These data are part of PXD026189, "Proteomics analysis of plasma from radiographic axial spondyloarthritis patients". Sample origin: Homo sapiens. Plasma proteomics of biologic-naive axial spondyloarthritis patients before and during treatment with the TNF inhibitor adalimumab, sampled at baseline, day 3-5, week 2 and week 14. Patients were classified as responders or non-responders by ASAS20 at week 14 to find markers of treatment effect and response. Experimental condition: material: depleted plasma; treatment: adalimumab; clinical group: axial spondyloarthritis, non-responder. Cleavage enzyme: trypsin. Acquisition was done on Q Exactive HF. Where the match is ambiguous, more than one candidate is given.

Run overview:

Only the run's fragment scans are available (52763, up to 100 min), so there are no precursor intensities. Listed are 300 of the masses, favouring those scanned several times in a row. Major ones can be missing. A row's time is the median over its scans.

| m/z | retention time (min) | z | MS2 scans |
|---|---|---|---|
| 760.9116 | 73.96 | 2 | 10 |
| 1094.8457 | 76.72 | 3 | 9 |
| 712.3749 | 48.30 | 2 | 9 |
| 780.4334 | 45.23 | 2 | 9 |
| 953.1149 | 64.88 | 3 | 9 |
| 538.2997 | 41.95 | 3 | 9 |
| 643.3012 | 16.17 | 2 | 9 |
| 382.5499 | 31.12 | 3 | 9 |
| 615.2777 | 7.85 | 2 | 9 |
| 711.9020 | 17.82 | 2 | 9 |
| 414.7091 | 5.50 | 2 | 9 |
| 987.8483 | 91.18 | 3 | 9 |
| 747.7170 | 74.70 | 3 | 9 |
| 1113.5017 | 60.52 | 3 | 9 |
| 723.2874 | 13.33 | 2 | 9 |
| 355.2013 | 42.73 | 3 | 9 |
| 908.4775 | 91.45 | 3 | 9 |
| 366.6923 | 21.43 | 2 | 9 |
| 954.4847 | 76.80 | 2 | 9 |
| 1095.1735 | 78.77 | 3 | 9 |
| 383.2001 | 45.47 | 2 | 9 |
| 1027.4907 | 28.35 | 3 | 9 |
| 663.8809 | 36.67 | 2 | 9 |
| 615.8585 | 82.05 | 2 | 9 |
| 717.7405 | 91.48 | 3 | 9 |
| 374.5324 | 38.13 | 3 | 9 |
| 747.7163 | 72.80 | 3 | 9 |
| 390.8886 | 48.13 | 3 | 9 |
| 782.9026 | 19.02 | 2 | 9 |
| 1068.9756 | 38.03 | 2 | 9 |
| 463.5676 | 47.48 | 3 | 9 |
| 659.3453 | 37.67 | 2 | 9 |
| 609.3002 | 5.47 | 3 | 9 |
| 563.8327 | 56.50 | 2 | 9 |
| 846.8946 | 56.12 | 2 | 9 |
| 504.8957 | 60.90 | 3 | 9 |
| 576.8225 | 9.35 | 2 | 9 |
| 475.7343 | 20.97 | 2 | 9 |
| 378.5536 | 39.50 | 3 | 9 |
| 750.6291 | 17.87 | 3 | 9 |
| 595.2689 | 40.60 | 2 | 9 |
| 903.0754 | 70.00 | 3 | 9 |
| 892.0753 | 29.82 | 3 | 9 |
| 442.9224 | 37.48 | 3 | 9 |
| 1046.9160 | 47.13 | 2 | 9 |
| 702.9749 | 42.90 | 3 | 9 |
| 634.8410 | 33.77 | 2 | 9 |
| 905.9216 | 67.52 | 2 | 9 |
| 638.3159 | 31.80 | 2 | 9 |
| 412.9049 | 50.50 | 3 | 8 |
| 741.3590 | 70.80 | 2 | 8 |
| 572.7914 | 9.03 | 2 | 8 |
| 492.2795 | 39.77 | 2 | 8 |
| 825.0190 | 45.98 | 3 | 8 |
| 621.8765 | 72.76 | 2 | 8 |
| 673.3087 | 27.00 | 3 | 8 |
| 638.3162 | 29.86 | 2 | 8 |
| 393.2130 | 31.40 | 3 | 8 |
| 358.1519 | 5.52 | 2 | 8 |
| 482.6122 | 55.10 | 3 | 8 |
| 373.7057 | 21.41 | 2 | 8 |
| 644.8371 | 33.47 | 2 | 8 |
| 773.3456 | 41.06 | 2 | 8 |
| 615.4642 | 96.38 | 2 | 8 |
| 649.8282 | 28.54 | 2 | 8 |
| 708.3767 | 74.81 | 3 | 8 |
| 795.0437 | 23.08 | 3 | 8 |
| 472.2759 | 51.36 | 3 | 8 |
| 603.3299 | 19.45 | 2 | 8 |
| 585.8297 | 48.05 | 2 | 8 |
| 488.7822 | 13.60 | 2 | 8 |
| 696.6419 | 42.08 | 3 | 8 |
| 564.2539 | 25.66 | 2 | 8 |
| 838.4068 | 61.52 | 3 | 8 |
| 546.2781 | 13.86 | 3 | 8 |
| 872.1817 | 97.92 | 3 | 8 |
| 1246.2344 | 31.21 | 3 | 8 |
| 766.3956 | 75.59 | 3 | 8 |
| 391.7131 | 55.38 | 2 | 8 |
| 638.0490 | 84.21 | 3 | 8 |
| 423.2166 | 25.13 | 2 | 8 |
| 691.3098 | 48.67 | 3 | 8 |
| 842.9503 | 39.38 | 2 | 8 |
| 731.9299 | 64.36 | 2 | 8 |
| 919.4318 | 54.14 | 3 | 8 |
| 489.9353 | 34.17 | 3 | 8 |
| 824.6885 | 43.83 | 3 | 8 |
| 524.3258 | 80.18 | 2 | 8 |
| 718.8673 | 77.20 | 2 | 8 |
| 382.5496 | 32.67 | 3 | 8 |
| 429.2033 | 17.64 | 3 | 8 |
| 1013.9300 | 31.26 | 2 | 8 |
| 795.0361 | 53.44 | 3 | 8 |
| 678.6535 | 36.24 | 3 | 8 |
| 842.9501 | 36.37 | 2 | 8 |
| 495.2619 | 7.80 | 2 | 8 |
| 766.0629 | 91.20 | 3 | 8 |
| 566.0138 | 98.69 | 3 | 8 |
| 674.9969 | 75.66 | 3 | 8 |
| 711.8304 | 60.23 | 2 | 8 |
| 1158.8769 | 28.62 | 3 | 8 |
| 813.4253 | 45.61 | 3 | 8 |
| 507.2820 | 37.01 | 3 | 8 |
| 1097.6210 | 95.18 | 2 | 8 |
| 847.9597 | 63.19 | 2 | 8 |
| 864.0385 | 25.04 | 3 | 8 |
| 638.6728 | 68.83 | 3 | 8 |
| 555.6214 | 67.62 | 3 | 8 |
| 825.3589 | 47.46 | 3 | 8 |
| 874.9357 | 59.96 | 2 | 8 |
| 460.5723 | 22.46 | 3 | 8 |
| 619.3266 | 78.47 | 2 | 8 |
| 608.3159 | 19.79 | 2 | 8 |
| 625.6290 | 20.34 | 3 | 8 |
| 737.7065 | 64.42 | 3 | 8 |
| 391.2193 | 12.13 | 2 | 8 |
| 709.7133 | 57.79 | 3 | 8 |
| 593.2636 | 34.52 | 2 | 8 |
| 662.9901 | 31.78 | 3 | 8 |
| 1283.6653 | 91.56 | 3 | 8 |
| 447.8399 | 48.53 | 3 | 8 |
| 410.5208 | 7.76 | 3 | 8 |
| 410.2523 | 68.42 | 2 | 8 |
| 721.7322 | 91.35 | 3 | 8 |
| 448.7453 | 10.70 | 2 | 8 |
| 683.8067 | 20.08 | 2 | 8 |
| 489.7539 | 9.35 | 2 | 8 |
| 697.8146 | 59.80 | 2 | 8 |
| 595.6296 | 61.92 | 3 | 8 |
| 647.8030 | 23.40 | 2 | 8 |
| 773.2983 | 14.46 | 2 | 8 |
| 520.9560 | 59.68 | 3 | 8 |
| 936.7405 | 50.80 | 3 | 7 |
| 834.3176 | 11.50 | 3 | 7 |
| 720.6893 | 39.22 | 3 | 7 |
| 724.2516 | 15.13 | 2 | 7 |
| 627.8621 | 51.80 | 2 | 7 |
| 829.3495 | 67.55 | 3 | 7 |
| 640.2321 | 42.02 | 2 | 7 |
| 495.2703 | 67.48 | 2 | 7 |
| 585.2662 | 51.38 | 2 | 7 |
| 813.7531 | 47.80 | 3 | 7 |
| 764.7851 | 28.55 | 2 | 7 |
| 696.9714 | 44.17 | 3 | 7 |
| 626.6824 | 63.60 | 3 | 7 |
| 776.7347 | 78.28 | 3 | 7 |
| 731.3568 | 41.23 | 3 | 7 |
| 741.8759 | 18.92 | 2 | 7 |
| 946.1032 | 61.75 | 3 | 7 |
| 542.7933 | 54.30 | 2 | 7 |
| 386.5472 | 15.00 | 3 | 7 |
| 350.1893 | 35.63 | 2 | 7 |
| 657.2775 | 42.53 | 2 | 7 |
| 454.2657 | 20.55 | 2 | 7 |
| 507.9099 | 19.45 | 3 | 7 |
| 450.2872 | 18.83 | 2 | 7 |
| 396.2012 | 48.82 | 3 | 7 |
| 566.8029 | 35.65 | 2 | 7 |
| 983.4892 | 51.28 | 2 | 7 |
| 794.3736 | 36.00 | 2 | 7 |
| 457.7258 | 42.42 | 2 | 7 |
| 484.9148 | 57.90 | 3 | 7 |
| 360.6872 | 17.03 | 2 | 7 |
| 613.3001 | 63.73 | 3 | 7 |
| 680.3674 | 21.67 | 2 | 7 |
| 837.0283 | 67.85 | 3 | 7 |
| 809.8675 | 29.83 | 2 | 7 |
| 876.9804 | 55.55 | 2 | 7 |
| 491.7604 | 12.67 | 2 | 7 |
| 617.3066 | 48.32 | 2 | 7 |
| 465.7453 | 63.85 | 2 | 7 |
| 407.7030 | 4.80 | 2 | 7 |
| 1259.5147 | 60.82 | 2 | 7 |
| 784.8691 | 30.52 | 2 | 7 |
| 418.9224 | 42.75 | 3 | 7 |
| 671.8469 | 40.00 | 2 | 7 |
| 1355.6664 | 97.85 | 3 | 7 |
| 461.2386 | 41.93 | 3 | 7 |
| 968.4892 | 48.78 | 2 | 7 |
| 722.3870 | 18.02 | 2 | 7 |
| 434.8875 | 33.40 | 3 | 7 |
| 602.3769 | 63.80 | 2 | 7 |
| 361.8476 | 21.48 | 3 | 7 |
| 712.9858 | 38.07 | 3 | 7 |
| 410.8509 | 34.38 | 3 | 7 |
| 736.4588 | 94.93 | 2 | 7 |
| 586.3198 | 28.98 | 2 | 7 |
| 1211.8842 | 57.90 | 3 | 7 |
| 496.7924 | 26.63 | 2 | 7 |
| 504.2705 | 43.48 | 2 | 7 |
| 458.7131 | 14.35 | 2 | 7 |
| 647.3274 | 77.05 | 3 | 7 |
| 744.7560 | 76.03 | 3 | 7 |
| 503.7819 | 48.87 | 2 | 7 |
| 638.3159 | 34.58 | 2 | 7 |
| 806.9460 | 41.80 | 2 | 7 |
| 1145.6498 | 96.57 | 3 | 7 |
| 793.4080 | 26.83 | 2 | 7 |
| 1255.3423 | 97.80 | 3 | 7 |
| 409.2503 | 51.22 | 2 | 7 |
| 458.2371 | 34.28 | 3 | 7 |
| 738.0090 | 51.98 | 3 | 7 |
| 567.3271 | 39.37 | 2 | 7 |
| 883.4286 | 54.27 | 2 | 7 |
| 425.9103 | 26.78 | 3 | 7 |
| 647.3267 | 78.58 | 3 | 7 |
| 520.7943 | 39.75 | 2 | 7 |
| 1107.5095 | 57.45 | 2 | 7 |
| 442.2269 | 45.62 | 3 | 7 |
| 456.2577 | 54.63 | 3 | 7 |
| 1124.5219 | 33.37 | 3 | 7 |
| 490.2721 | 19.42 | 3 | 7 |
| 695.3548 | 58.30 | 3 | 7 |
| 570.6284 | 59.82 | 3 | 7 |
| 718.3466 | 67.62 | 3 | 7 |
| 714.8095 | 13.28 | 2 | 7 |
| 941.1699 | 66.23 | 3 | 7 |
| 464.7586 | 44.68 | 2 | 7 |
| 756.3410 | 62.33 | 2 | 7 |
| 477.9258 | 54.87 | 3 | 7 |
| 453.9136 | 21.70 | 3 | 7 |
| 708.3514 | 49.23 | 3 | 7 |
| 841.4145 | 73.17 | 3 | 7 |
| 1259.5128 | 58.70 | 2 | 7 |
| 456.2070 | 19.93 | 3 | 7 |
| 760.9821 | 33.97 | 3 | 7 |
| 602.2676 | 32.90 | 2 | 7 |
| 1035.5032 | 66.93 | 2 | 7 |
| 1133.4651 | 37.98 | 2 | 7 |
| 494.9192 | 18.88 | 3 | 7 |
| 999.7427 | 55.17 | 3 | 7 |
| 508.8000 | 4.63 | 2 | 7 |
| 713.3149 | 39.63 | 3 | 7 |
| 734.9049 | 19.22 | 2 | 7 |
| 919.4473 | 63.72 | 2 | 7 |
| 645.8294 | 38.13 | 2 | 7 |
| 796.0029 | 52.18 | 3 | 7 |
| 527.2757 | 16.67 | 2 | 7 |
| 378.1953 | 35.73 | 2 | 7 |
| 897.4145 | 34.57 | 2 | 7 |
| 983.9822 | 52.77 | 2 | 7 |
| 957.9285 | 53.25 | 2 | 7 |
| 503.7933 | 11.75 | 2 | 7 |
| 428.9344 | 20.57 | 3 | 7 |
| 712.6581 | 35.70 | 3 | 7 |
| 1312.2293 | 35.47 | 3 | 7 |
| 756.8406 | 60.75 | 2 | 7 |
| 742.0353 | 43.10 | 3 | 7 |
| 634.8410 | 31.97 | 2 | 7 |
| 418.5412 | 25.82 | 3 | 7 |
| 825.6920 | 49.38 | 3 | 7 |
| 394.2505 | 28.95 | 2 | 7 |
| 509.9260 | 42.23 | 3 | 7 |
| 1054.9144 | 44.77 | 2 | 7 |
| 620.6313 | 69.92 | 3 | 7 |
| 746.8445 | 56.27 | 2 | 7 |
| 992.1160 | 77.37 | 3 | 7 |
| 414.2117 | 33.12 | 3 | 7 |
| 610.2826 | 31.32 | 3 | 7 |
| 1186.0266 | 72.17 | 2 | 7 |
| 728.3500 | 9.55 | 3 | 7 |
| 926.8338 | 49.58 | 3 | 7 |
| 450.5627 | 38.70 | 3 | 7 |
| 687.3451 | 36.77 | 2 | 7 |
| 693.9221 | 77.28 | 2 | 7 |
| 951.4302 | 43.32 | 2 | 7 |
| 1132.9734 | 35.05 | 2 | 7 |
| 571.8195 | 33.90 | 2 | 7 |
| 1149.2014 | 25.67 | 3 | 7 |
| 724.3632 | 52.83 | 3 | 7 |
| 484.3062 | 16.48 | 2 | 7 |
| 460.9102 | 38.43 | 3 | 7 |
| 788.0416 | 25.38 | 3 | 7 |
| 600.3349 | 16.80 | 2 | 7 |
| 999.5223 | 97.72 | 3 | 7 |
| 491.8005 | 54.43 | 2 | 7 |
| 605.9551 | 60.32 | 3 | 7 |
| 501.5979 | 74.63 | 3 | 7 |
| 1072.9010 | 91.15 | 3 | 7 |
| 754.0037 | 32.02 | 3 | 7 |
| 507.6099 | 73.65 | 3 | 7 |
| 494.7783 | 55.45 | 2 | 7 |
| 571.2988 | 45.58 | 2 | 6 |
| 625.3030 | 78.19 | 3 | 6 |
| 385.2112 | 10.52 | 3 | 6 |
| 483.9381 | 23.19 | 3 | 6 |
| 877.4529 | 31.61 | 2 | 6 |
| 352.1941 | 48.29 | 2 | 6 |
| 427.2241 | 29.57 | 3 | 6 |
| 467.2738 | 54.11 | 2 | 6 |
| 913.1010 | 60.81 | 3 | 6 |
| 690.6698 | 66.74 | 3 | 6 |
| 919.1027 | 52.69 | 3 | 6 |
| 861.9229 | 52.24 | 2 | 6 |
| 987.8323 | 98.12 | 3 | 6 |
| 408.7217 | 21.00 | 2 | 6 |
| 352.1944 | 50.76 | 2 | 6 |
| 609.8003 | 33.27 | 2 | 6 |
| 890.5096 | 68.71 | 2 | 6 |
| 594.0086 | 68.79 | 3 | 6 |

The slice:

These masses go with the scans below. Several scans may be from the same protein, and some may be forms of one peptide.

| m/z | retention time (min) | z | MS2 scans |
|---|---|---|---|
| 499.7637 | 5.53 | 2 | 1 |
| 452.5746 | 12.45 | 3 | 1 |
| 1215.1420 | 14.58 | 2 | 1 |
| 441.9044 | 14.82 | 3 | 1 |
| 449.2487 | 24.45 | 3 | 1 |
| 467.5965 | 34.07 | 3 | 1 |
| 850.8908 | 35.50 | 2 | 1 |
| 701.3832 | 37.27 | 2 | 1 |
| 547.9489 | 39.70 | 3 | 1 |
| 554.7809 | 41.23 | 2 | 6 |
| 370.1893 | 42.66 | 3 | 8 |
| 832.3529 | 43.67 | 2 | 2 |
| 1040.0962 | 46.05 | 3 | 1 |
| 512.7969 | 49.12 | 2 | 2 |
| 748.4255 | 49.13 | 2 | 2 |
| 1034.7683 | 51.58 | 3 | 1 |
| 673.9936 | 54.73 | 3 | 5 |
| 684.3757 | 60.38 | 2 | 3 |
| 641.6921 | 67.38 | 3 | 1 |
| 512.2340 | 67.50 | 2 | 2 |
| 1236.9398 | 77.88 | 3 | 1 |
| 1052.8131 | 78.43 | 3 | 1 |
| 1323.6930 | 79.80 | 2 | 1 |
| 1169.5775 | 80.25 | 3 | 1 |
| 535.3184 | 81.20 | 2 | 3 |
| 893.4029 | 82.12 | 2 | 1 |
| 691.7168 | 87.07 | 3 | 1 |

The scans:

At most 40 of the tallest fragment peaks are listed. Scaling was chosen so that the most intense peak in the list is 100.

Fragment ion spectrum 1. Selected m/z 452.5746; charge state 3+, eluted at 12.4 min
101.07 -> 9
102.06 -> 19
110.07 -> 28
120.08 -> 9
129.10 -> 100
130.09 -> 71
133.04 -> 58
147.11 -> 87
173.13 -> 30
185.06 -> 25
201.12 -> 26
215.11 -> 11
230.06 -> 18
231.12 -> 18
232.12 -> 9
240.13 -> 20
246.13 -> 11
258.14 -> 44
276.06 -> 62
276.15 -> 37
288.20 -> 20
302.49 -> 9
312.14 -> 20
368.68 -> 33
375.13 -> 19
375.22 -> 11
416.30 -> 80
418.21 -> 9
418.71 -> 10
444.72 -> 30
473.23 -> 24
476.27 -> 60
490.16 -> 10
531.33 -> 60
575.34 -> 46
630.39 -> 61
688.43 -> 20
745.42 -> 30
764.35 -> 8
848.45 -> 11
Labelled peaks: 101.07 [a1] | 102.06 [immonium E] | 110.07 [immonium H] | 129.10 [y1-H2O] | 130.09 [y1-NH3] | 133.04 [immonium C(cam)] | 147.11 [y1] | 258.14 [y2-H2O] | 276.15 [y2] | 375.22 [y3] | 476.27 [y4] | 575.34 [y5] | 688.43 [y6] | 764.35 [b6-NH3] | 848.45 [y7]
Best hit: QNKHC[Carbamidomethyl]LVTVEK
Conf.: 99%
Runners-up: none close
From: Vitamin K-dependent protein S (PROS1, P07225)

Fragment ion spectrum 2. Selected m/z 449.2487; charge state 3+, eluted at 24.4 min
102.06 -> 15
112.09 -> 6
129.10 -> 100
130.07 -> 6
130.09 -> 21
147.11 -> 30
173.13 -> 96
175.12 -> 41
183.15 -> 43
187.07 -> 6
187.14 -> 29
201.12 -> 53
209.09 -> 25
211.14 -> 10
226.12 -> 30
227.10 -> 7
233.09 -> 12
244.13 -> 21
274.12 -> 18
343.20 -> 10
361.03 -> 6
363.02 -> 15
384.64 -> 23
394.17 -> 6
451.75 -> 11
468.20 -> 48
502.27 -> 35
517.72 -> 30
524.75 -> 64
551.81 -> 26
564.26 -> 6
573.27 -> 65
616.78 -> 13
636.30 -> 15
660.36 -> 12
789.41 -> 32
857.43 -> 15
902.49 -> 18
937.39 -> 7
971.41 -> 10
Labelled peaks: 102.06 [immonium E] | 112.09 [immonium R-NH3] | 129.10 [y1-H2O] | 130.09 [y1-NH3] | 147.11 [y1] | 173.13 [y3++] | 201.12 [b2] | 451.75 [y8++] | 660.36 [y6] | 789.41 [y7] | 902.49 [y8]
Best hit: SLSRLEEEGVVK
Conf.: 99%
Runners-up: none close
From: Ribosomal protein S6 kinase alpha-2 (RPS6KA2, Q15349)

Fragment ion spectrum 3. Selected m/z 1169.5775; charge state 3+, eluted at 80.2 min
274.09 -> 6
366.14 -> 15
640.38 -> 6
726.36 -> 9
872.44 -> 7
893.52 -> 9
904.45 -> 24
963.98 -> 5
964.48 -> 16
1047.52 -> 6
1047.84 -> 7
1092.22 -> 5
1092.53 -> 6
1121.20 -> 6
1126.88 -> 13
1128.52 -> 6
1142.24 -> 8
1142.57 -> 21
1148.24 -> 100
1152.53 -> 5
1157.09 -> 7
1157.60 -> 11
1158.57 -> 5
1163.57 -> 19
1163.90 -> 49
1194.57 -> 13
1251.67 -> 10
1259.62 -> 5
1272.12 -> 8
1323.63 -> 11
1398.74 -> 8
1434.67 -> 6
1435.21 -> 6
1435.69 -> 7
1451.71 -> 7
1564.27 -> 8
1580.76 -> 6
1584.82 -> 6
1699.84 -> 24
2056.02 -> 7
Labelled peaks: no ion series assigned
Best hit: not identified

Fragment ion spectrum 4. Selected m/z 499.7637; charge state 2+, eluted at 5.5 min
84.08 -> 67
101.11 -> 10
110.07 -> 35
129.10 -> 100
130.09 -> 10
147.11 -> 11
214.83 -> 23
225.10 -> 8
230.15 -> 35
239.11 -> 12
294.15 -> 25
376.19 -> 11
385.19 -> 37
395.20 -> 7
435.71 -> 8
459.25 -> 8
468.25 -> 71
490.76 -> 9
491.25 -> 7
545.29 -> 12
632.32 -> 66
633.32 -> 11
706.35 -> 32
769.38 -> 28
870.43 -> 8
Labelled peaks: 84.08 [immonium K-NH3] | 101.11 [a1] | 110.07 [immonium H] | 225.10 [internal HS] | 230.15 [b2] | 239.11 [internal TH] | 376.19 [y6-H2O++] | 385.19 [y6++] | 435.71 [y7++] | 490.76 [parent-H2O++] | 491.25 [parent-NH3++] | 545.29 [y4] | 632.32 [y5] | 769.38 [y6] | 870.43 [y7]
Best hit: KTHSLC[Carbamidomethyl]PR
Conf.: 99%
Runners-up: none close
From: Apolipoprotein C-IV (APOC4, P55056)

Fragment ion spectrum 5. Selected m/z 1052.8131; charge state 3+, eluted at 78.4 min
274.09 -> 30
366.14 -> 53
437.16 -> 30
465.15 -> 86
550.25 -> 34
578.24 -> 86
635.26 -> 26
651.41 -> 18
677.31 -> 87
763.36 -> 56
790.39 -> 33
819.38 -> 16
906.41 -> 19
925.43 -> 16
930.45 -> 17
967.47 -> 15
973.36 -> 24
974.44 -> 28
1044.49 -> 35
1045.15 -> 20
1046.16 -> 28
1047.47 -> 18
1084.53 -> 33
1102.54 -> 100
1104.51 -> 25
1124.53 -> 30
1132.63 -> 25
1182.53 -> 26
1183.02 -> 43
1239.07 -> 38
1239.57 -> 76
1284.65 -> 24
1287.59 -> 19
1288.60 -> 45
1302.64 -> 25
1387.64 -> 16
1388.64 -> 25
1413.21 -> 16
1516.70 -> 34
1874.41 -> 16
Labelled peaks: no ion series assigned
Best hit: none found

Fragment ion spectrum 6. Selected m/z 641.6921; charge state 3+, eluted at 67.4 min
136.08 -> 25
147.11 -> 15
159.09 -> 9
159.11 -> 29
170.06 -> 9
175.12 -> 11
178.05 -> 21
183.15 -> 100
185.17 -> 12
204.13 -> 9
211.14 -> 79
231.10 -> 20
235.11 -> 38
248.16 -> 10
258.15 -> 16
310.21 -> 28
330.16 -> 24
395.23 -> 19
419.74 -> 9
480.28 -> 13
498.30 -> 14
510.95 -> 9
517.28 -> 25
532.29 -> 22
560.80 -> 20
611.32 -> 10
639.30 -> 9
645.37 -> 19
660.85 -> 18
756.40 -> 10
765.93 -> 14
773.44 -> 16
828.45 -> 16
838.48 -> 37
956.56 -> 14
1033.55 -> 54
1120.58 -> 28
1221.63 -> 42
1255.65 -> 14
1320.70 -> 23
Labelled peaks: 175.12 [y1] | 258.15 [b3] | 765.93 [b17++] | 1255.65 [y13]
Best hit: GSLPPTLGPRARAAAGGSER picked at isotope +2
Conf.: 55%
Runners-up: LGRTGDRPRTFVGVHVR, probability 10%
From: Isoform 2 of Transcription cofactor HES-6 (HES6, Q96HZ4-2), if the peptide is right

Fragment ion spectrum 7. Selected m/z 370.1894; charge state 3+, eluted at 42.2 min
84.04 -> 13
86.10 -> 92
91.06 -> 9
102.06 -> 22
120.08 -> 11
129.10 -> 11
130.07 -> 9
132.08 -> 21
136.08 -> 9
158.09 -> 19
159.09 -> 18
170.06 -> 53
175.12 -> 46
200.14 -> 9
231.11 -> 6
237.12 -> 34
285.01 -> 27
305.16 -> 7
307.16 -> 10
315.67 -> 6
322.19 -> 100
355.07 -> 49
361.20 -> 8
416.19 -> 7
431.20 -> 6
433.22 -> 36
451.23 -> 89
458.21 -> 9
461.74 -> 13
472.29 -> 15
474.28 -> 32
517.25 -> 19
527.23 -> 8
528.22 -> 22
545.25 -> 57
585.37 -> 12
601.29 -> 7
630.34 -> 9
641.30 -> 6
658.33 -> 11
Labelled peaks: 84.04 [immonium E-H2O] | 86.10 [immonium L/I] | 102.06 [immonium E] | 120.08 [immonium F] | 158.09 [y1-NH3] | 159.09 [immonium W] | 175.12 [y1] | 305.16 [y2-NH3] | 322.19 [y2] | 433.22 [y3-H2O] | 451.23 [y3] | 458.21 [b3] | 461.74 [y7++] | 517.25 [a4] | 527.23 [b4-H2O] | 528.22 [b4-NH3] | 545.25 [b4] | 630.34 [a5] | 641.30 [b5-NH3] | 658.33 [b5]
Best hit: WRDSLEFR
Conf.: 99%
Runners-up: none close
From: Alpha-1-antichymotrypsin (SERPINA3, P01011)

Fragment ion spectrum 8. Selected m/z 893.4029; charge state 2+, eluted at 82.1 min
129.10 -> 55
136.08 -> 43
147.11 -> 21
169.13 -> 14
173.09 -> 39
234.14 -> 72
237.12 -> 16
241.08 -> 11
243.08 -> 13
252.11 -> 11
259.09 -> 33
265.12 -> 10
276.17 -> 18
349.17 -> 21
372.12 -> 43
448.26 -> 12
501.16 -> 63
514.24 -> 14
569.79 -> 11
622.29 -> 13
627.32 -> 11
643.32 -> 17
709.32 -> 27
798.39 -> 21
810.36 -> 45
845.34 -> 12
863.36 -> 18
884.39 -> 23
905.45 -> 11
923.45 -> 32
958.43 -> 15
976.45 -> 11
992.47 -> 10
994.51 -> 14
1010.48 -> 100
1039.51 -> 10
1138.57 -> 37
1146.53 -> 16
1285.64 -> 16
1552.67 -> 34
Labelled peaks: 129.10 [y1-H2O] | 147.11 [y1] | 234.14 [y2] | 241.08 [internal EE-H2O] | 243.08 [b2] | 259.09 [internal EE] | 276.17 [internal FK] | 349.17 [y3] | 372.12 [b3] | 501.16 [b4] | 569.79 [y10++] | 622.29 [y5] | 643.32 [y11++] | 709.32 [y6] | 810.36 [y7] | 845.34 [b7-H2O] | 863.36 [b7] | 884.39 [parent-H2O++] | 923.45 [y8] | 958.43 [b8-H2O] | 976.45 [b8] | 992.47 [y9-H2O] | 1010.48 [y9] | 1138.57 [y10] | 1285.64 [y11] | 1552.67 [b13]
Best hit: C[Pyro-carbamidomethyl]VEEFKSLTSC[Carbamidomethyl]LDSK
Conf.: 75%
Runners-up: none close
From: Apolipoprotein M (APOM, O95445), if the peptide is right

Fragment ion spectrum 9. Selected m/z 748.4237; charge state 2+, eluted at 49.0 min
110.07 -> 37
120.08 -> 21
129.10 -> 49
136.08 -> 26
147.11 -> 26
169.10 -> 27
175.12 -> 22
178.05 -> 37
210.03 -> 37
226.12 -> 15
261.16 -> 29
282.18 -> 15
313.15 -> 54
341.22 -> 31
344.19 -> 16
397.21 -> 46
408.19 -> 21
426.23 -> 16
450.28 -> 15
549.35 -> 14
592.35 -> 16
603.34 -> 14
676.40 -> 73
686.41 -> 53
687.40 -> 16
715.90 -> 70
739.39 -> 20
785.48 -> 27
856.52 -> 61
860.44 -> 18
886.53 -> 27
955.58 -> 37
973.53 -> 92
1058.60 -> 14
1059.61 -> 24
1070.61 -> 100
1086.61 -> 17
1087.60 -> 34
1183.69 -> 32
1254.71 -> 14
Labelled peaks: 110.07 [immonium H] | 120.08 [immonium F] | 129.10 [y1-H2O] | 147.11 [y1] | 169.10 [internal PA] | 282.18 [internal PAI] | 313.15 [b4] | 397.21 [internal PAIN[Deamidated]] | 426.23 [b5] | 450.28 [y3] | 549.35 [y4] | 592.35 [y10++] | 676.40 [y12++] | 686.41 [y5] | 785.48 [y6] | 856.52 [y7] | 955.58 [y8] | 1070.61 [y9] | 1183.69 [y10] | 1254.71 [y11]
Best hit: GSPAIN[Deamidated]VAVHVFRK
Conf.: 99%
Runners-up: none close
From: Transthyretin (TTR, P02766)

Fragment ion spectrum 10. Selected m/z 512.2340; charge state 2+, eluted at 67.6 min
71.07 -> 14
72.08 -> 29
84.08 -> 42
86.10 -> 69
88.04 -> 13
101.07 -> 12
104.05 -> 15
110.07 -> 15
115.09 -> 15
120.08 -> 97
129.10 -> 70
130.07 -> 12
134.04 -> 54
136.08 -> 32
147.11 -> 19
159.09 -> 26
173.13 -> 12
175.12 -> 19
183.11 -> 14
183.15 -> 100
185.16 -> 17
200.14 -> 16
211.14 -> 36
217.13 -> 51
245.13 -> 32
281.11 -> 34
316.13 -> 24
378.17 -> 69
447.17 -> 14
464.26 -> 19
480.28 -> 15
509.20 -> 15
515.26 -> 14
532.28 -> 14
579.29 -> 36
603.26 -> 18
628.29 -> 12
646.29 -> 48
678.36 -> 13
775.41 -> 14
Labelled peaks: 84.08 [immonium K-NH3] | 88.04 [immonium D] | 104.05 [immonium M] | 120.08 [immonium F] | 134.04 [y1] | 159.09 [immonium W] | 183.11 [b2-NH3] | 200.14 [b2] | 281.11 [y2] | 378.17 [y3] | 447.17 [internal WEM] | 515.26 [b4] | 628.29 [b5-H2O] | 646.29 [b5]
Best hit: AKWEMPFD
Conf.: 98%
Runners-up: none close
From: Alpha-1-antichymotrypsin (SERPINA3, P01011)

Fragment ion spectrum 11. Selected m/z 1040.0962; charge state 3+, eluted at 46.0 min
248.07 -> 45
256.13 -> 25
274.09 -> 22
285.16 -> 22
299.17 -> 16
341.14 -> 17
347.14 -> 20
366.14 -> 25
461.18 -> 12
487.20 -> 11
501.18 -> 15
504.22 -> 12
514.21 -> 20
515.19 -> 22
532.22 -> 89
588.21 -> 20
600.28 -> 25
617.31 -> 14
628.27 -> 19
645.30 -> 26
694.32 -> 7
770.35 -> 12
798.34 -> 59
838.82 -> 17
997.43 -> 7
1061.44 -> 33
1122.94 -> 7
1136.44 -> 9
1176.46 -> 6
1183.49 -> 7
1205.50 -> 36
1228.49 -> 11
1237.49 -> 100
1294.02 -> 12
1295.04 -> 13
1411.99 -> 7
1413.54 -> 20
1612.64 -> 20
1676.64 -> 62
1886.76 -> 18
Labelled peaks: 248.07 [b2] | 285.16 [internal VNA] | 299.17 [internal NAI] | 341.14 [internal PDQ] | 347.14 [b3] | 461.18 [b4] | 501.18 [internal PDQC[Carbamidomethyl]] | 504.22 [a5] | 514.21 [b5-H2O] | 515.19 [b5-NH3] | 532.22 [b5] | 588.21 [internal PDQC[Carbamidomethyl]S] | 617.31 [a6] | 628.27 [b6-NH3] | 645.30 [b6] | 694.32 [y6] | 838.82 [y14++] | 1061.44 [y9] | 1122.94 [y19-NH3++] | 1176.46 [y10] | 1228.49 [y21-H2O++] | 1237.49 [y21++] | 1294.02 [y22++] | 1676.64 [y14] | 1886.76 [y16]
Best hit: SC[Carbamidomethyl]VNAIPDQC[Carbamidomethyl]SPLPC[Carbamidomethyl]NEDGYM[Oxidation]SC[Carbamidomethyl]KDGK
Conf.: 90%
Runners-up: none close
From: Vitamin K-dependent protein S (PROS1, P07225)

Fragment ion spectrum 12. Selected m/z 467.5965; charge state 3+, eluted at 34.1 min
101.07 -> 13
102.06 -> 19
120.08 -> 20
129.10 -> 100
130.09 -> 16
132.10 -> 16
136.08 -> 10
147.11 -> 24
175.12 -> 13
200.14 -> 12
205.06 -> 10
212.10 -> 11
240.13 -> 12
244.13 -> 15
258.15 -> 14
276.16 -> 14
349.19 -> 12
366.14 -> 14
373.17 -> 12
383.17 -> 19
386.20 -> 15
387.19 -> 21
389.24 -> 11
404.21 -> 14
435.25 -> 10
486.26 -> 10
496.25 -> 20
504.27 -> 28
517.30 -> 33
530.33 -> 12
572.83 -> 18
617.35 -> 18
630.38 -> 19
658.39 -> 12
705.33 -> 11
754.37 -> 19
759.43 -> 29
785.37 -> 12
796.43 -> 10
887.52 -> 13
Labelled peaks: 101.07 [a1] | 102.06 [immonium E] | 129.10 [y1-H2O] | 130.09 [y1-NH3] | 147.11 [y1] | 258.15 [y2-H2O] | 276.16 [y2] | 383.17 [b5-H2O] | 386.20 [b8++] | 387.19 [y3-NH3] | 404.21 [y3] | 496.25 [b6-H2O] | 517.30 [y4] | 572.83 [y10++] | 630.38 [y5] | 754.37 [b8-NH3] | 759.43 [y6] | 887.52 [y7]
Best hit: QGASGIKEIIQEK
Conf.: 99%
Runners-up: none close
From: Vitamin K-dependent protein S (PROS1, P07225)

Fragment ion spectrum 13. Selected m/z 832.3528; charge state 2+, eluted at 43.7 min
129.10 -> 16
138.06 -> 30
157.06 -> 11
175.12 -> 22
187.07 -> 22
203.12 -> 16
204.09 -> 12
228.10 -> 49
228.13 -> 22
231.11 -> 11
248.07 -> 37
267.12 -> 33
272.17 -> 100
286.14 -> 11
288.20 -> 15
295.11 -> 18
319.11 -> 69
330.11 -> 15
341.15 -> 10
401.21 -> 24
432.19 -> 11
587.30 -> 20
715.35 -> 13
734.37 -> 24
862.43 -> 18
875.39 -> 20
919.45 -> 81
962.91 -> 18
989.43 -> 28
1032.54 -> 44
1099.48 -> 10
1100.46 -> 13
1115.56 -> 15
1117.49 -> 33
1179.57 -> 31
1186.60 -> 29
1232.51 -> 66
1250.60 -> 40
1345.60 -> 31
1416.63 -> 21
Labelled peaks: 175.12 [y1] | 248.07 [b2] | 272.17 [y2] | 319.11 [b3] | 401.21 [y3] | 432.19 [b4] | 587.30 [y4] | 715.35 [y5] | 875.39 [y6] | 989.43 [y7] | 1099.48 [y8-H2O] | 1100.46 [y8-NH3] | 1117.49 [y8] | 1232.51 [y9] | 1345.60 [y10] | 1416.63 [y11]
Best hit: SC[Carbamidomethyl]ALDQNC[Carbamidomethyl]QWEPR
Conf.: 99%
Runners-up: none close
From: Attractin (ATRN, O75882)

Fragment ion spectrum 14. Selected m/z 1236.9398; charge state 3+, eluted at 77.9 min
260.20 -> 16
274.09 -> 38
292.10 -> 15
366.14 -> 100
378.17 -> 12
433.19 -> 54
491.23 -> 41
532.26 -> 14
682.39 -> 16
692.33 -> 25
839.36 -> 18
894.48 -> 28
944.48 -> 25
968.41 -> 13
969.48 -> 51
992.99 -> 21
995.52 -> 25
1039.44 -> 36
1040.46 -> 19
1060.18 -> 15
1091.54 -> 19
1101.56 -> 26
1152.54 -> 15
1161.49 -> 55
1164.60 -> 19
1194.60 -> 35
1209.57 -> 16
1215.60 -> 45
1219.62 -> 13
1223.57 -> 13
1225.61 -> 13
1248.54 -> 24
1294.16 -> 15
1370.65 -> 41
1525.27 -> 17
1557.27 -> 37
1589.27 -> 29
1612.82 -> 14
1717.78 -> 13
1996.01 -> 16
Labelled peaks: 260.20 [y2] | 433.19 [b3] | 532.26 [b4] | 944.48 [y15++] | 992.99 [b16++] | 1091.54 [y18-NH3++] | 1215.60 [parent-CH4SO+++] | 1589.27 [y26++]
Best hit: WVM[Oxidation]VPMM[Dioxidation]SLHHLTIPYFRDEELSC[Carbamidomethyl]TVVELK
Conf.: 15%
Runners-up: WVM[Oxidation]VPM[Dioxidation]MSLHHLTIPYFRDEELSC[Carbamidomethyl]TVVELK, probability 15%; W[Oxidation]VMVPMM[Dioxidation]SLHHLTIPYFRDEELSC[Carbamidomethyl]TVVELK, probability 5%
From: Alpha-1-antichymotrypsin (SERPINA3, P01011), if the peptide is right

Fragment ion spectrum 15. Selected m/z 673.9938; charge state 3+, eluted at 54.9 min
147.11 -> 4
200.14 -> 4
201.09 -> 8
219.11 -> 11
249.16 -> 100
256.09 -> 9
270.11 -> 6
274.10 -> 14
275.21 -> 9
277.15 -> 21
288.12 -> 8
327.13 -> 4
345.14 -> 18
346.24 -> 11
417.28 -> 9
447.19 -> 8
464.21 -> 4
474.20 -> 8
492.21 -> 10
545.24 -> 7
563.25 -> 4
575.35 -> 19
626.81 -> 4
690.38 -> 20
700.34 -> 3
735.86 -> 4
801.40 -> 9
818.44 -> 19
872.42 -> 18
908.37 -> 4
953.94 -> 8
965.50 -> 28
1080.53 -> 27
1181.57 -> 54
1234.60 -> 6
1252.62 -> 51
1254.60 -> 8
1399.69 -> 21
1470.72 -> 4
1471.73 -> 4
Labelled peaks: 147.11 [y1] | 200.14 [internal AK] | 201.09 [internal EA] | 219.11 [internal AF] | 249.16 [a2] | 256.09 [internal GSE-H2O] | 270.11 [internal SEA-H2O] | 274.10 [internal GSE] | 275.21 [y2] | 277.15 [b2] | 288.12 [internal SEA] | 345.14 [internal GSEA] | 346.24 [y3] | 417.28 [y4] | 492.21 [internal TDFQ] | 575.35 [y6] | 626.81 [y12++] | 690.38 [y7] | 700.34 [y13++] | 735.86 [y14++] | 801.40 [y8-NH3] | 818.44 [y8] | 872.42 [y17++] | 953.94 [y18++] | 965.50 [y9] | 1080.53 [y10] | 1181.57 [y11] | 1234.60 [y12-H2O] | 1252.62 [y12] | 1399.69 [y13] | 1470.72 [y14] | 1471.73 [y14 M+1]
Best hit: LYGSEAFATDFQDSAAAKK
Conf.: 99%
Runners-up: none close
From: Alpha-1-antichymotrypsin (SERPINA3, P01011)

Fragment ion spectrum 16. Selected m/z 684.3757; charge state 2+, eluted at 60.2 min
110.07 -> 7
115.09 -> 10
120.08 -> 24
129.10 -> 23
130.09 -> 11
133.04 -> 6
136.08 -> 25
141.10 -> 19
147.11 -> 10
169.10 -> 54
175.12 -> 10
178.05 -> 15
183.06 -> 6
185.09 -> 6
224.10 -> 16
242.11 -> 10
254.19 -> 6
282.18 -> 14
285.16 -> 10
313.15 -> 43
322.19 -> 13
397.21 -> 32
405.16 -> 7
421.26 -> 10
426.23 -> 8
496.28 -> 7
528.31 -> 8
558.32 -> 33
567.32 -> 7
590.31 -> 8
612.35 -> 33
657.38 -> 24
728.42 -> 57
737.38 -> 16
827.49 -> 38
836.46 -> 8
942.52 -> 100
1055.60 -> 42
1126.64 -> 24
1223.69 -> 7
Relative to scan 9, the neutral mass is about 128.10 Da lighter. Recurring here: that scan's b4 and b5. Moved by the same mass: that scan's y3 to 322.19 (y2 here), y4 to 421.26 (y3 here), y5 to 558.32 (y4 here), y6 to 657.38 (y5 here), y7 to 728.42 (y6 here).
Labelled peaks: 110.07 [immonium H] | 120.08 [immonium F] | 141.10 [internal PA-CO] | 169.10 [internal PA] | 175.12 [y1] | 185.09 [internal SP] | 224.10 [b3-H2O] | 242.11 [b3] | 282.18 [internal PAI] | 285.16 [a4] | 313.15 [b4] | 322.19 [y2] | 397.21 [internal PAIN[Deamidated]] | 421.26 [y3] | 426.23 [b5] | 496.28 [internal PAIN[Deamidated]V] | 528.31 [y9++] | 558.32 [y4] | 567.32 [internal PAIN[Deamidated]VA] | 612.35 [y11++] | 657.38 [y5] | 728.42 [y6] | 827.49 [y7] | 942.52 [y8] | 1055.60 [y9] | 1126.64 [y10] | 1223.69 [y11]
Best hit: GSPAIN[Deamidated]VAVHVFR
Conf.: 99%
Runners-up: none close
From: Transthyretin (TTR, P02766)

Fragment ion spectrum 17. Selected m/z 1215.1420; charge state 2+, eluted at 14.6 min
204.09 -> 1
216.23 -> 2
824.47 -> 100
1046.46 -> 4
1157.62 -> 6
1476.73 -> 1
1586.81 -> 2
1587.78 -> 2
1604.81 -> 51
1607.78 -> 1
Labelled peaks: no ion series assigned
Best hit: unidentified

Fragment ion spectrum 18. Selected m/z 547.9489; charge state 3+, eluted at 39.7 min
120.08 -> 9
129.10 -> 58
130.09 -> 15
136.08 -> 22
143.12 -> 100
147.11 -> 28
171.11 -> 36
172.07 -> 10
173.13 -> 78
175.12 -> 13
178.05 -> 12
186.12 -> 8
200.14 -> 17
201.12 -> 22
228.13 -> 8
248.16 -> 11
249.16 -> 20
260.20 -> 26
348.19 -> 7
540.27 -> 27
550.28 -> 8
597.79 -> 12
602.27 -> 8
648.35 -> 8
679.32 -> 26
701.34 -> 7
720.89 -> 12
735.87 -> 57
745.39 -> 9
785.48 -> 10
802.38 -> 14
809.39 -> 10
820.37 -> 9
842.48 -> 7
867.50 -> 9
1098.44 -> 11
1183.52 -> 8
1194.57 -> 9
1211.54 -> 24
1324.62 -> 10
Labelled peaks: 136.08 [immonium Y] | 143.12 [a2] | 171.11 [b2] | 175.12 [y1] | 679.32 [y13++] | 735.87 [y14++]
Best hit: AVIGSGYSEITMAVSR picked at isotope +1
Conf.: 50%
Runners-up: KMQLHGKGSQDPSTK, probability 10%
From: G-protein coupled receptor family C group 6 member A (GPRC6A, Q5T6X5), if the peptide is right

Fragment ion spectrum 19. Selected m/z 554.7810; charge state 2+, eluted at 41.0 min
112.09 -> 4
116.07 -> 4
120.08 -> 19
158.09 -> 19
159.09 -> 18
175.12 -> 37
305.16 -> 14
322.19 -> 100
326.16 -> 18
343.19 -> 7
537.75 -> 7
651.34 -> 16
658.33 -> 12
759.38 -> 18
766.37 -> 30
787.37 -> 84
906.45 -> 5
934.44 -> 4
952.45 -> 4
The same neutral mass as scan 7, at another charge. Recurring here: that scan's b5, y1 and y2.
Labelled peaks: 112.09 [immonium R-NH3] | 120.08 [immonium F] | 158.09 [y1-NH3] | 159.09 [immonium W] | 175.12 [y1] | 305.16 [y2-NH3] | 322.19 [y2] | 326.16 [b2-NH3] | 343.19 [b2] | 651.34 [y5] | 658.33 [b5] | 759.38 [a6] | 766.37 [y6] | 787.37 [b6] | 906.45 [a7] | 934.44 [b7]
Best hit: WRDSLEFR
Conf.: 99%
Runners-up: none close
From: Alpha-1-antichymotrypsin (SERPINA3, P01011)

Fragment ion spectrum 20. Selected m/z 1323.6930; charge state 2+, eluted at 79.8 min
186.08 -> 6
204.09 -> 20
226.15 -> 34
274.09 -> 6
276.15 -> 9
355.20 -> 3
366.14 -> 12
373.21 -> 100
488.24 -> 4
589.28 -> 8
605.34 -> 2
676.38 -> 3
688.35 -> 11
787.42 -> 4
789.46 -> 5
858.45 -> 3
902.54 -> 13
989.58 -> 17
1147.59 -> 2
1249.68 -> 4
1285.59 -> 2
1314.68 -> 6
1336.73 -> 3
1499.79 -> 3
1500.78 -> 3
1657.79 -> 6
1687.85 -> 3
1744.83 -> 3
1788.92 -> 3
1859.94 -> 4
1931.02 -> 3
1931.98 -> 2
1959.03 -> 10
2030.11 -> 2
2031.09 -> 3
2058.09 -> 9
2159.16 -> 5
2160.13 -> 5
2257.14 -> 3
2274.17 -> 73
Labelled peaks: 226.15 [internal PK] | 276.15 [y2] | 355.20 [y3-H2O] | 373.21 [y3] | 488.24 [y4] | 589.28 [y5] | 605.34 [b5] | 676.38 [b6] | 688.35 [y6] | 787.42 [y7] | 789.46 [b7] | 858.45 [y8] | 902.54 [b8] | 989.58 [b9] | 1147.59 [y11] | 1249.68 [b11] | 1314.68 [parent-H2O++] | 1336.73 [b12] | 1499.79 [b13] | 1657.79 [y15] | 1687.85 [b15] | 1744.83 [y16] | 1788.92 [b16] | 1859.94 [b17] | 1931.02 [a18] | 1959.03 [b18] | 2058.09 [b19] | 2159.16 [b20] | 2257.14 [b21-NH3] | 2274.17 [b21]
Best hit: RYTIAALLSPYSYSTTAVVTN[Deamidated]PKE
Conf.: 99%
Runners-up: none close
From: Transthyretin (TTR, P02766)

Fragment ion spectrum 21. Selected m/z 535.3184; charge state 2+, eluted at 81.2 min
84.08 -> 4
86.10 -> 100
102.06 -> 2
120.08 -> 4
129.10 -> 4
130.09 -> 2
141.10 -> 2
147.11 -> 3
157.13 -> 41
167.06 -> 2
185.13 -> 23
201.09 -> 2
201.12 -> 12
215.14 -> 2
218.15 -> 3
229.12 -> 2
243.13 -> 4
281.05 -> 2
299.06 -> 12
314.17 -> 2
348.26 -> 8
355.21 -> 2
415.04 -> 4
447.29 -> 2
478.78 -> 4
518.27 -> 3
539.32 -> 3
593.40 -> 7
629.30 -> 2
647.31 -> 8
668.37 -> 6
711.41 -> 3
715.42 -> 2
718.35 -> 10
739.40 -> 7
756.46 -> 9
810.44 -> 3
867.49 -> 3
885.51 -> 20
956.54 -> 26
Labelled peaks: 86.10 [immonium L/I] | 102.06 [immonium E] | 120.08 [immonium F] | 157.13 [a2] | 185.13 [b2] | 201.09 [internal AE] | 314.17 [b3] | 756.46 [y7] | 885.51 [y8] | 956.54 [y9]
Best hit: LAEGFPLPLL
Conf.: 50%
Runners-up: none close
From: Lipopolysaccharide-binding protein (LBP, P18428), if the peptide is right

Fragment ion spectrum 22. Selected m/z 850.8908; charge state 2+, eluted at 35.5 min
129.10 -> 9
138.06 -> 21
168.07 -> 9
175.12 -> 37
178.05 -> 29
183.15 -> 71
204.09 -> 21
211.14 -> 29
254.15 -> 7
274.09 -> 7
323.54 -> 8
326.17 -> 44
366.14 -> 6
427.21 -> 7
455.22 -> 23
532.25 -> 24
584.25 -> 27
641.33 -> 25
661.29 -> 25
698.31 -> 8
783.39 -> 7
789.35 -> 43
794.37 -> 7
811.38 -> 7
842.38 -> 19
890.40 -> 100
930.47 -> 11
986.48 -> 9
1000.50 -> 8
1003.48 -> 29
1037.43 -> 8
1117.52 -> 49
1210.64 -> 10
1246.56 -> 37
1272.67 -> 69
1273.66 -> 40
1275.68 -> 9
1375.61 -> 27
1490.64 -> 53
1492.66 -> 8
Labelled peaks: 175.12 [y1] | 183.15 [a2] | 211.14 [b2] | 326.17 [b3] | 455.22 [b4] | 532.25 [y4] | 584.25 [b5] | 661.29 [y5] | 698.31 [b6] | 783.39 [a7] | 789.35 [y6] | 794.37 [b7-NH3] | 811.38 [b7] | 842.38 [parent-NH3++] | 890.40 [y7] | 1003.48 [y8] | 1117.52 [y9] | 1246.56 [y10] | 1375.61 [y11] | 1490.64 [y12]
Best hit: PLDEENLTQENQDR
Conf.: 99%
Runners-up: none close
From: Alpha-1-antichymotrypsin (SERPINA3, P01011)

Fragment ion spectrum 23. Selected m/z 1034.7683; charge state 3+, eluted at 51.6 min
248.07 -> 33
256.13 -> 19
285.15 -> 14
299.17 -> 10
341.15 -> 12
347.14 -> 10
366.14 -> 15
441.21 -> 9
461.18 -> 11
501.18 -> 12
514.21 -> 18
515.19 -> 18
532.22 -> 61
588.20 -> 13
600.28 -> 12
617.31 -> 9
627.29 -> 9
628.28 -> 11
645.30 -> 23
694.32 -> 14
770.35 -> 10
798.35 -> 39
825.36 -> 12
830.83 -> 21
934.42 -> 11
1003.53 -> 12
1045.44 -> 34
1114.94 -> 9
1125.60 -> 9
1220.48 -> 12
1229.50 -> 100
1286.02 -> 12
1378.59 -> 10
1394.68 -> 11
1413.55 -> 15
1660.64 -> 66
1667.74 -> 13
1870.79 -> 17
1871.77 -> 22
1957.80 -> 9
Compared with scan 11, this peptide measures about 15.98 Da lighter. The peaks in common include scan 11's b2, b3, b4, b5, b6 and y6. Moved by the same mass, divided by the ion's charge: that scan's y9 to 1045.44, y14 to 1660.64, y14++ to 830.83, y16 to 1870.79, y21++ to 1229.50.
Labelled peaks: 248.07 [b2] | 285.15 [internal VNA] | 299.17 [internal NAI] | 341.15 [internal PDQ] | 347.14 [b3] | 461.18 [b4] | 501.18 [internal PDQC[Carbamidomethyl]] | 514.21 [b5-H2O] | 515.19 [b5-NH3] | 532.22 [b5] | 617.31 [a6] | 627.29 [b6-H2O] | 628.28 [b6-NH3] | 645.30 [b6] | 694.32 [y6] | 825.36 [y7] | 830.83 [y14++] | 1045.44 [y9] | 1114.94 [y19-NH3++] | 1220.48 [y21-H2O++] | 1229.50 [y21++] | 1286.02 [y22++] | 1378.59 [y24++] | 1660.64 [y14] | 1870.79 [y16] | 1957.80 [y17]
Best hit: SC[Carbamidomethyl]VNAIPDQC[Carbamidomethyl]SPLPC[Carbamidomethyl]NEDGYMSC[Carbamidomethyl]KDGK
Conf.: 90%
Runners-up: none close
From: Vitamin K-dependent protein S (PROS1, P07225)

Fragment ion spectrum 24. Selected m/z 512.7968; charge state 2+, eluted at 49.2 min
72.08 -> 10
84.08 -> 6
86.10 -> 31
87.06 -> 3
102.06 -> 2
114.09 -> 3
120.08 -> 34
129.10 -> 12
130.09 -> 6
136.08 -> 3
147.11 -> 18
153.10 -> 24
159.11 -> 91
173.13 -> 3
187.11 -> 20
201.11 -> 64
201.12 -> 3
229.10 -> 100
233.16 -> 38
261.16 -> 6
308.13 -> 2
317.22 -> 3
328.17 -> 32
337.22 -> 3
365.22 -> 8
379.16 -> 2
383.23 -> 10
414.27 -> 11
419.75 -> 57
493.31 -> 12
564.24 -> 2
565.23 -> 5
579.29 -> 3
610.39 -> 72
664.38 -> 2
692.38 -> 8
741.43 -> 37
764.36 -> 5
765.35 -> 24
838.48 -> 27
Labelled peaks: 72.08 [immonium V] | 84.08 [immonium K-NH3] | 86.10 [immonium L/I] | 129.10 [y1-H2O] | 130.09 [y1-NH3] | 147.11 [y1] | 159.11 [a2] | 187.11 [b2] | 201.11 [internal PM-CO] | 229.10 [internal PM] | 317.22 [y3] | 328.17 [internal VPM] | 365.22 [internal PPGI] | 414.27 [y4] | 419.75 [y8++] | 579.29 [internal PMVPPG] | 610.39 [y6] | 741.43 [y7] | 838.48 [y8]
Best hit: SVPMVPPGIK
Conf.: 99%
Runners-up: none close
From: Lumican (LUM, P51884)

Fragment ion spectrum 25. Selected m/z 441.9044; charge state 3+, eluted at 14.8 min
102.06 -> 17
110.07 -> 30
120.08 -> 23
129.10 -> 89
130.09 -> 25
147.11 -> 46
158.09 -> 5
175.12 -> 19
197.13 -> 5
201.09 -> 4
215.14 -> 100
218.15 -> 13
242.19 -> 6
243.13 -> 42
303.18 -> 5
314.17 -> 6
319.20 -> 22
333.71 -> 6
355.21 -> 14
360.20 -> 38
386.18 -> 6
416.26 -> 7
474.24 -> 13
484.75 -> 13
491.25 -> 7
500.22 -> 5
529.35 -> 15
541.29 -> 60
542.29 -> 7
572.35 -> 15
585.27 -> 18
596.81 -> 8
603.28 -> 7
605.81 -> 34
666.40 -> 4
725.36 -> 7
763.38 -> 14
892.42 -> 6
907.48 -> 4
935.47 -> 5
Labelled peaks: 102.06 [immonium E] | 110.07 [immonium H] | 129.10 [y1-H2O] | 130.09 [y1-NH3] | 147.11 [y1] | 215.14 [a2] | 218.15 [y2] | 243.13 [b2] | 319.20 [y3] | 484.75 [y9++] | 491.25 [y5] | 541.29 [y10++] | 596.81 [y11-H2O++] | 605.81 [y11++] | 725.36 [y7]
Best hit: LELSRPHGDTAK
Conf.: 99%
Runners-up: none close
From: Gamma-glutamyl hydrolase (GGH, Q92820)

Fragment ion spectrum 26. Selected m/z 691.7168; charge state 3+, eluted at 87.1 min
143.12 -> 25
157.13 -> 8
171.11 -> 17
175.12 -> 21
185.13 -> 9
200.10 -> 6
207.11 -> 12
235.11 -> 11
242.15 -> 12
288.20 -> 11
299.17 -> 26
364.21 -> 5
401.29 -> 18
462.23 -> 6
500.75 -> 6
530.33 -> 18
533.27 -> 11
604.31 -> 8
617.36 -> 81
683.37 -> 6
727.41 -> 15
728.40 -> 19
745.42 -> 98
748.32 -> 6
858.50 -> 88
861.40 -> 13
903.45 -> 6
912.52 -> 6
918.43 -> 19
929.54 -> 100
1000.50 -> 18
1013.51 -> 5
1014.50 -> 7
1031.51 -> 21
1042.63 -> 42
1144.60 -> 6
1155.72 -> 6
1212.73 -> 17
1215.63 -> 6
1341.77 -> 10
Labelled peaks: 143.12 [a2] | 157.13 [internal LA-CO] | 171.11 [b2] | 175.12 [y1] | 185.13 [internal LA] | 200.10 [internal AQ] | 207.11 [internal YA-CO] | 235.11 [internal YA] | 242.15 [internal LQ] | 288.20 [y2] | 299.17 [b3] | 364.21 [y6-H2O++] | 401.29 [y3] | 462.23 [b4] | 530.33 [y4] | 533.27 [b5] | 604.31 [b6] | 617.36 [y5] | 727.41 [y6-H2O] | 728.40 [y6-NH3] | 745.42 [y6] | 858.50 [y7] | 861.40 [b8] | 918.43 [b9] | 929.54 [y8] | 1013.51 [b10-H2O] | 1014.50 [b10-NH3] | 1031.51 [b10] | 1042.63 [y9] | 1144.60 [b11] | 1155.72 [y10] | 1212.73 [y11] | 1215.63 [b12] | 1341.77 [y12]
Best hit: GLQYAAQEGLLALQSELLR
Conf.: 99%
Runners-up: none close
From: Lipopolysaccharide-binding protein (LBP, P18428)

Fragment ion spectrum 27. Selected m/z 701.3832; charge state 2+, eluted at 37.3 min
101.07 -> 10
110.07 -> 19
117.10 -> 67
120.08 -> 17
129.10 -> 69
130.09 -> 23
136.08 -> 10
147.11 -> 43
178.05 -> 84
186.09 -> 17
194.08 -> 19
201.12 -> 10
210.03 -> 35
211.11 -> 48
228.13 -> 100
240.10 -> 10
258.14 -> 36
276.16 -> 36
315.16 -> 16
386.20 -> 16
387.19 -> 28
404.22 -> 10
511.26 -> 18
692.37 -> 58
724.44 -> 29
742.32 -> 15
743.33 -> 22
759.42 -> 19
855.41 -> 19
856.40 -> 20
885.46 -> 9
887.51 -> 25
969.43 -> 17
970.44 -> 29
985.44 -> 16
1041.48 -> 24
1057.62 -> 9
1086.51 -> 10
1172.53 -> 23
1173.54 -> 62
Compared with scan 12, this peptide measures about 0.98 Da heavier. Shared peaks include scan 12's y1, y2, y3, y6 and y7.
Labelled peaks: 101.07 [immonium Q] | 129.10 [y1-H2O] | 130.09 [y1-NH3] | 147.11 [y1] | 240.10 [b3-H2O] | 258.14 [y2-H2O] | 276.16 [y2] | 386.20 [y3-H2O] | 387.19 [y3-NH3] | 404.22 [y3] | 692.37 [parent-H2O++] | 759.42 [y6] | 885.46 [b9] | 887.51 [y7] | 1057.62 [y9]
Best hit: Q[Deamidated]GASGIKEIIQEK
Conf.: 70%
Runners-up: none close
From: Vitamin K-dependent protein S (PROS1, P07225), if the peptide is right

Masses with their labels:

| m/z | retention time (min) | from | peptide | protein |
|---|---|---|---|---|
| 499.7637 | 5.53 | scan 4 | KTHSLC[Carbamidomethyl]PR | APOC4 |
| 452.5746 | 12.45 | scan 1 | QNKHC[Carbamidomethyl]LVTVEK | PROS1 |
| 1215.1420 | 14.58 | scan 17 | no label | - |
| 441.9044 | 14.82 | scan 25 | LELSRPHGDTAK | GGH |
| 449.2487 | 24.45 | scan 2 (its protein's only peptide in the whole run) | SLSRLEEEGVVK | RPS6KA2 (rests on one peptide) |
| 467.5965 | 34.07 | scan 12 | QGASGIKEIIQEK | PROS1 |
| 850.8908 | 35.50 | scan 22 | PLDEENLTQENQDR | SERPINA3 |
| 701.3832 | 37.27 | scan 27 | Q[Deamidated]GASGIKEIIQEK (uncertain) | PROS1, if the peptide is right |
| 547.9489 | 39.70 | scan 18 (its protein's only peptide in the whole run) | AVIGSGYSEITMAVSR picked at isotope +1 (uncertain) | GPRC6A, if the peptide is right (rests on one peptide) |
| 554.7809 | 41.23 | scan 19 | WRDSLEFR | SERPINA3 |
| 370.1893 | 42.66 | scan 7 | WRDSLEFR | SERPINA3 |
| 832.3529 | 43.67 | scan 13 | SC[Carbamidomethyl]ALDQNC[Carbamidomethyl]QWEPR | ATRN |
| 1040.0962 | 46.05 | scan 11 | SC[Carbamidomethyl]VNAIPDQC[Carbamidomethyl]SPLPC[Carbamidomethyl]NEDGYM[Oxidation]SC[Carbamidomethyl]KDGK | PROS1 |
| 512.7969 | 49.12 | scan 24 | SVPMVPPGIK | LUM |
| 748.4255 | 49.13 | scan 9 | GSPAIN[Deamidated]VAVHVFRK | TTR |
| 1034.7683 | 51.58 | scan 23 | SC[Carbamidomethyl]VNAIPDQC[Carbamidomethyl]SPLPC[Carbamidomethyl]NEDGYMSC[Carbamidomethyl]KDGK | PROS1 |
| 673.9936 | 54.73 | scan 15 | LYGSEAFATDFQDSAAAKK | SERPINA3 |
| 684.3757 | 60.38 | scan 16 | GSPAIN[Deamidated]VAVHVFR | TTR |
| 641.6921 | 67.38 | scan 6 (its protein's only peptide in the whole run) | GSLPPTLGPRARAAAGGSER picked at isotope +2 (uncertain) | HES6, if the peptide is right (rests on one peptide) |
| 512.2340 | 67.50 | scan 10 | AKWEMPFD | SERPINA3 |
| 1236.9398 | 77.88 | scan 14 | WVM[Oxidation]VPMM[Dioxidation]SLHHLTIPYFRDEELSC[Carbamidomethyl]TVVELK (only a guess) | SERPINA3, if the peptide is right |
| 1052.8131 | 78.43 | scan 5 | no label | - |
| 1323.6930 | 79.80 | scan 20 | RYTIAALLSPYSYSTTAVVTN[Deamidated]PKE | TTR |
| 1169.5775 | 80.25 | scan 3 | no label | - |
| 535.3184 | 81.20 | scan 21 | LAEGFPLPLL (uncertain) | LBP, if the peptide is right |
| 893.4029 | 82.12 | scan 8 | C[Pyro-carbamidomethyl]VEEFKSLTSC[Carbamidomethyl]LDSK (uncertain) | APOM, if the peptide is right |
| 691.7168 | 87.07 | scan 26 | GLQYAAQEGLLALQSELLR | LBP |

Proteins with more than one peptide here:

- Scans 1, 11, 12 and 23: 3 peptides of Vitamin K-dependent protein S (PROS1, P07225). These scans cover residues 112-138 and 458-481 of its 676 residues. Scan 27 may belong here too.
- Scans 7, 10, 15, 19 and 22: 4 peptides of Alpha-1-antichymotrypsin (SERPINA3, P01011). These scans cover residues 28-41, 160-178, 215-222 and 299-306 of its 423 residues. Scan 14 may belong here too.
- Scans 9, 16 and 20: 3 peptides of Transthyretin (TTR, P02766). These scans cover residues 42-55 and 124-147 of its 147 residues.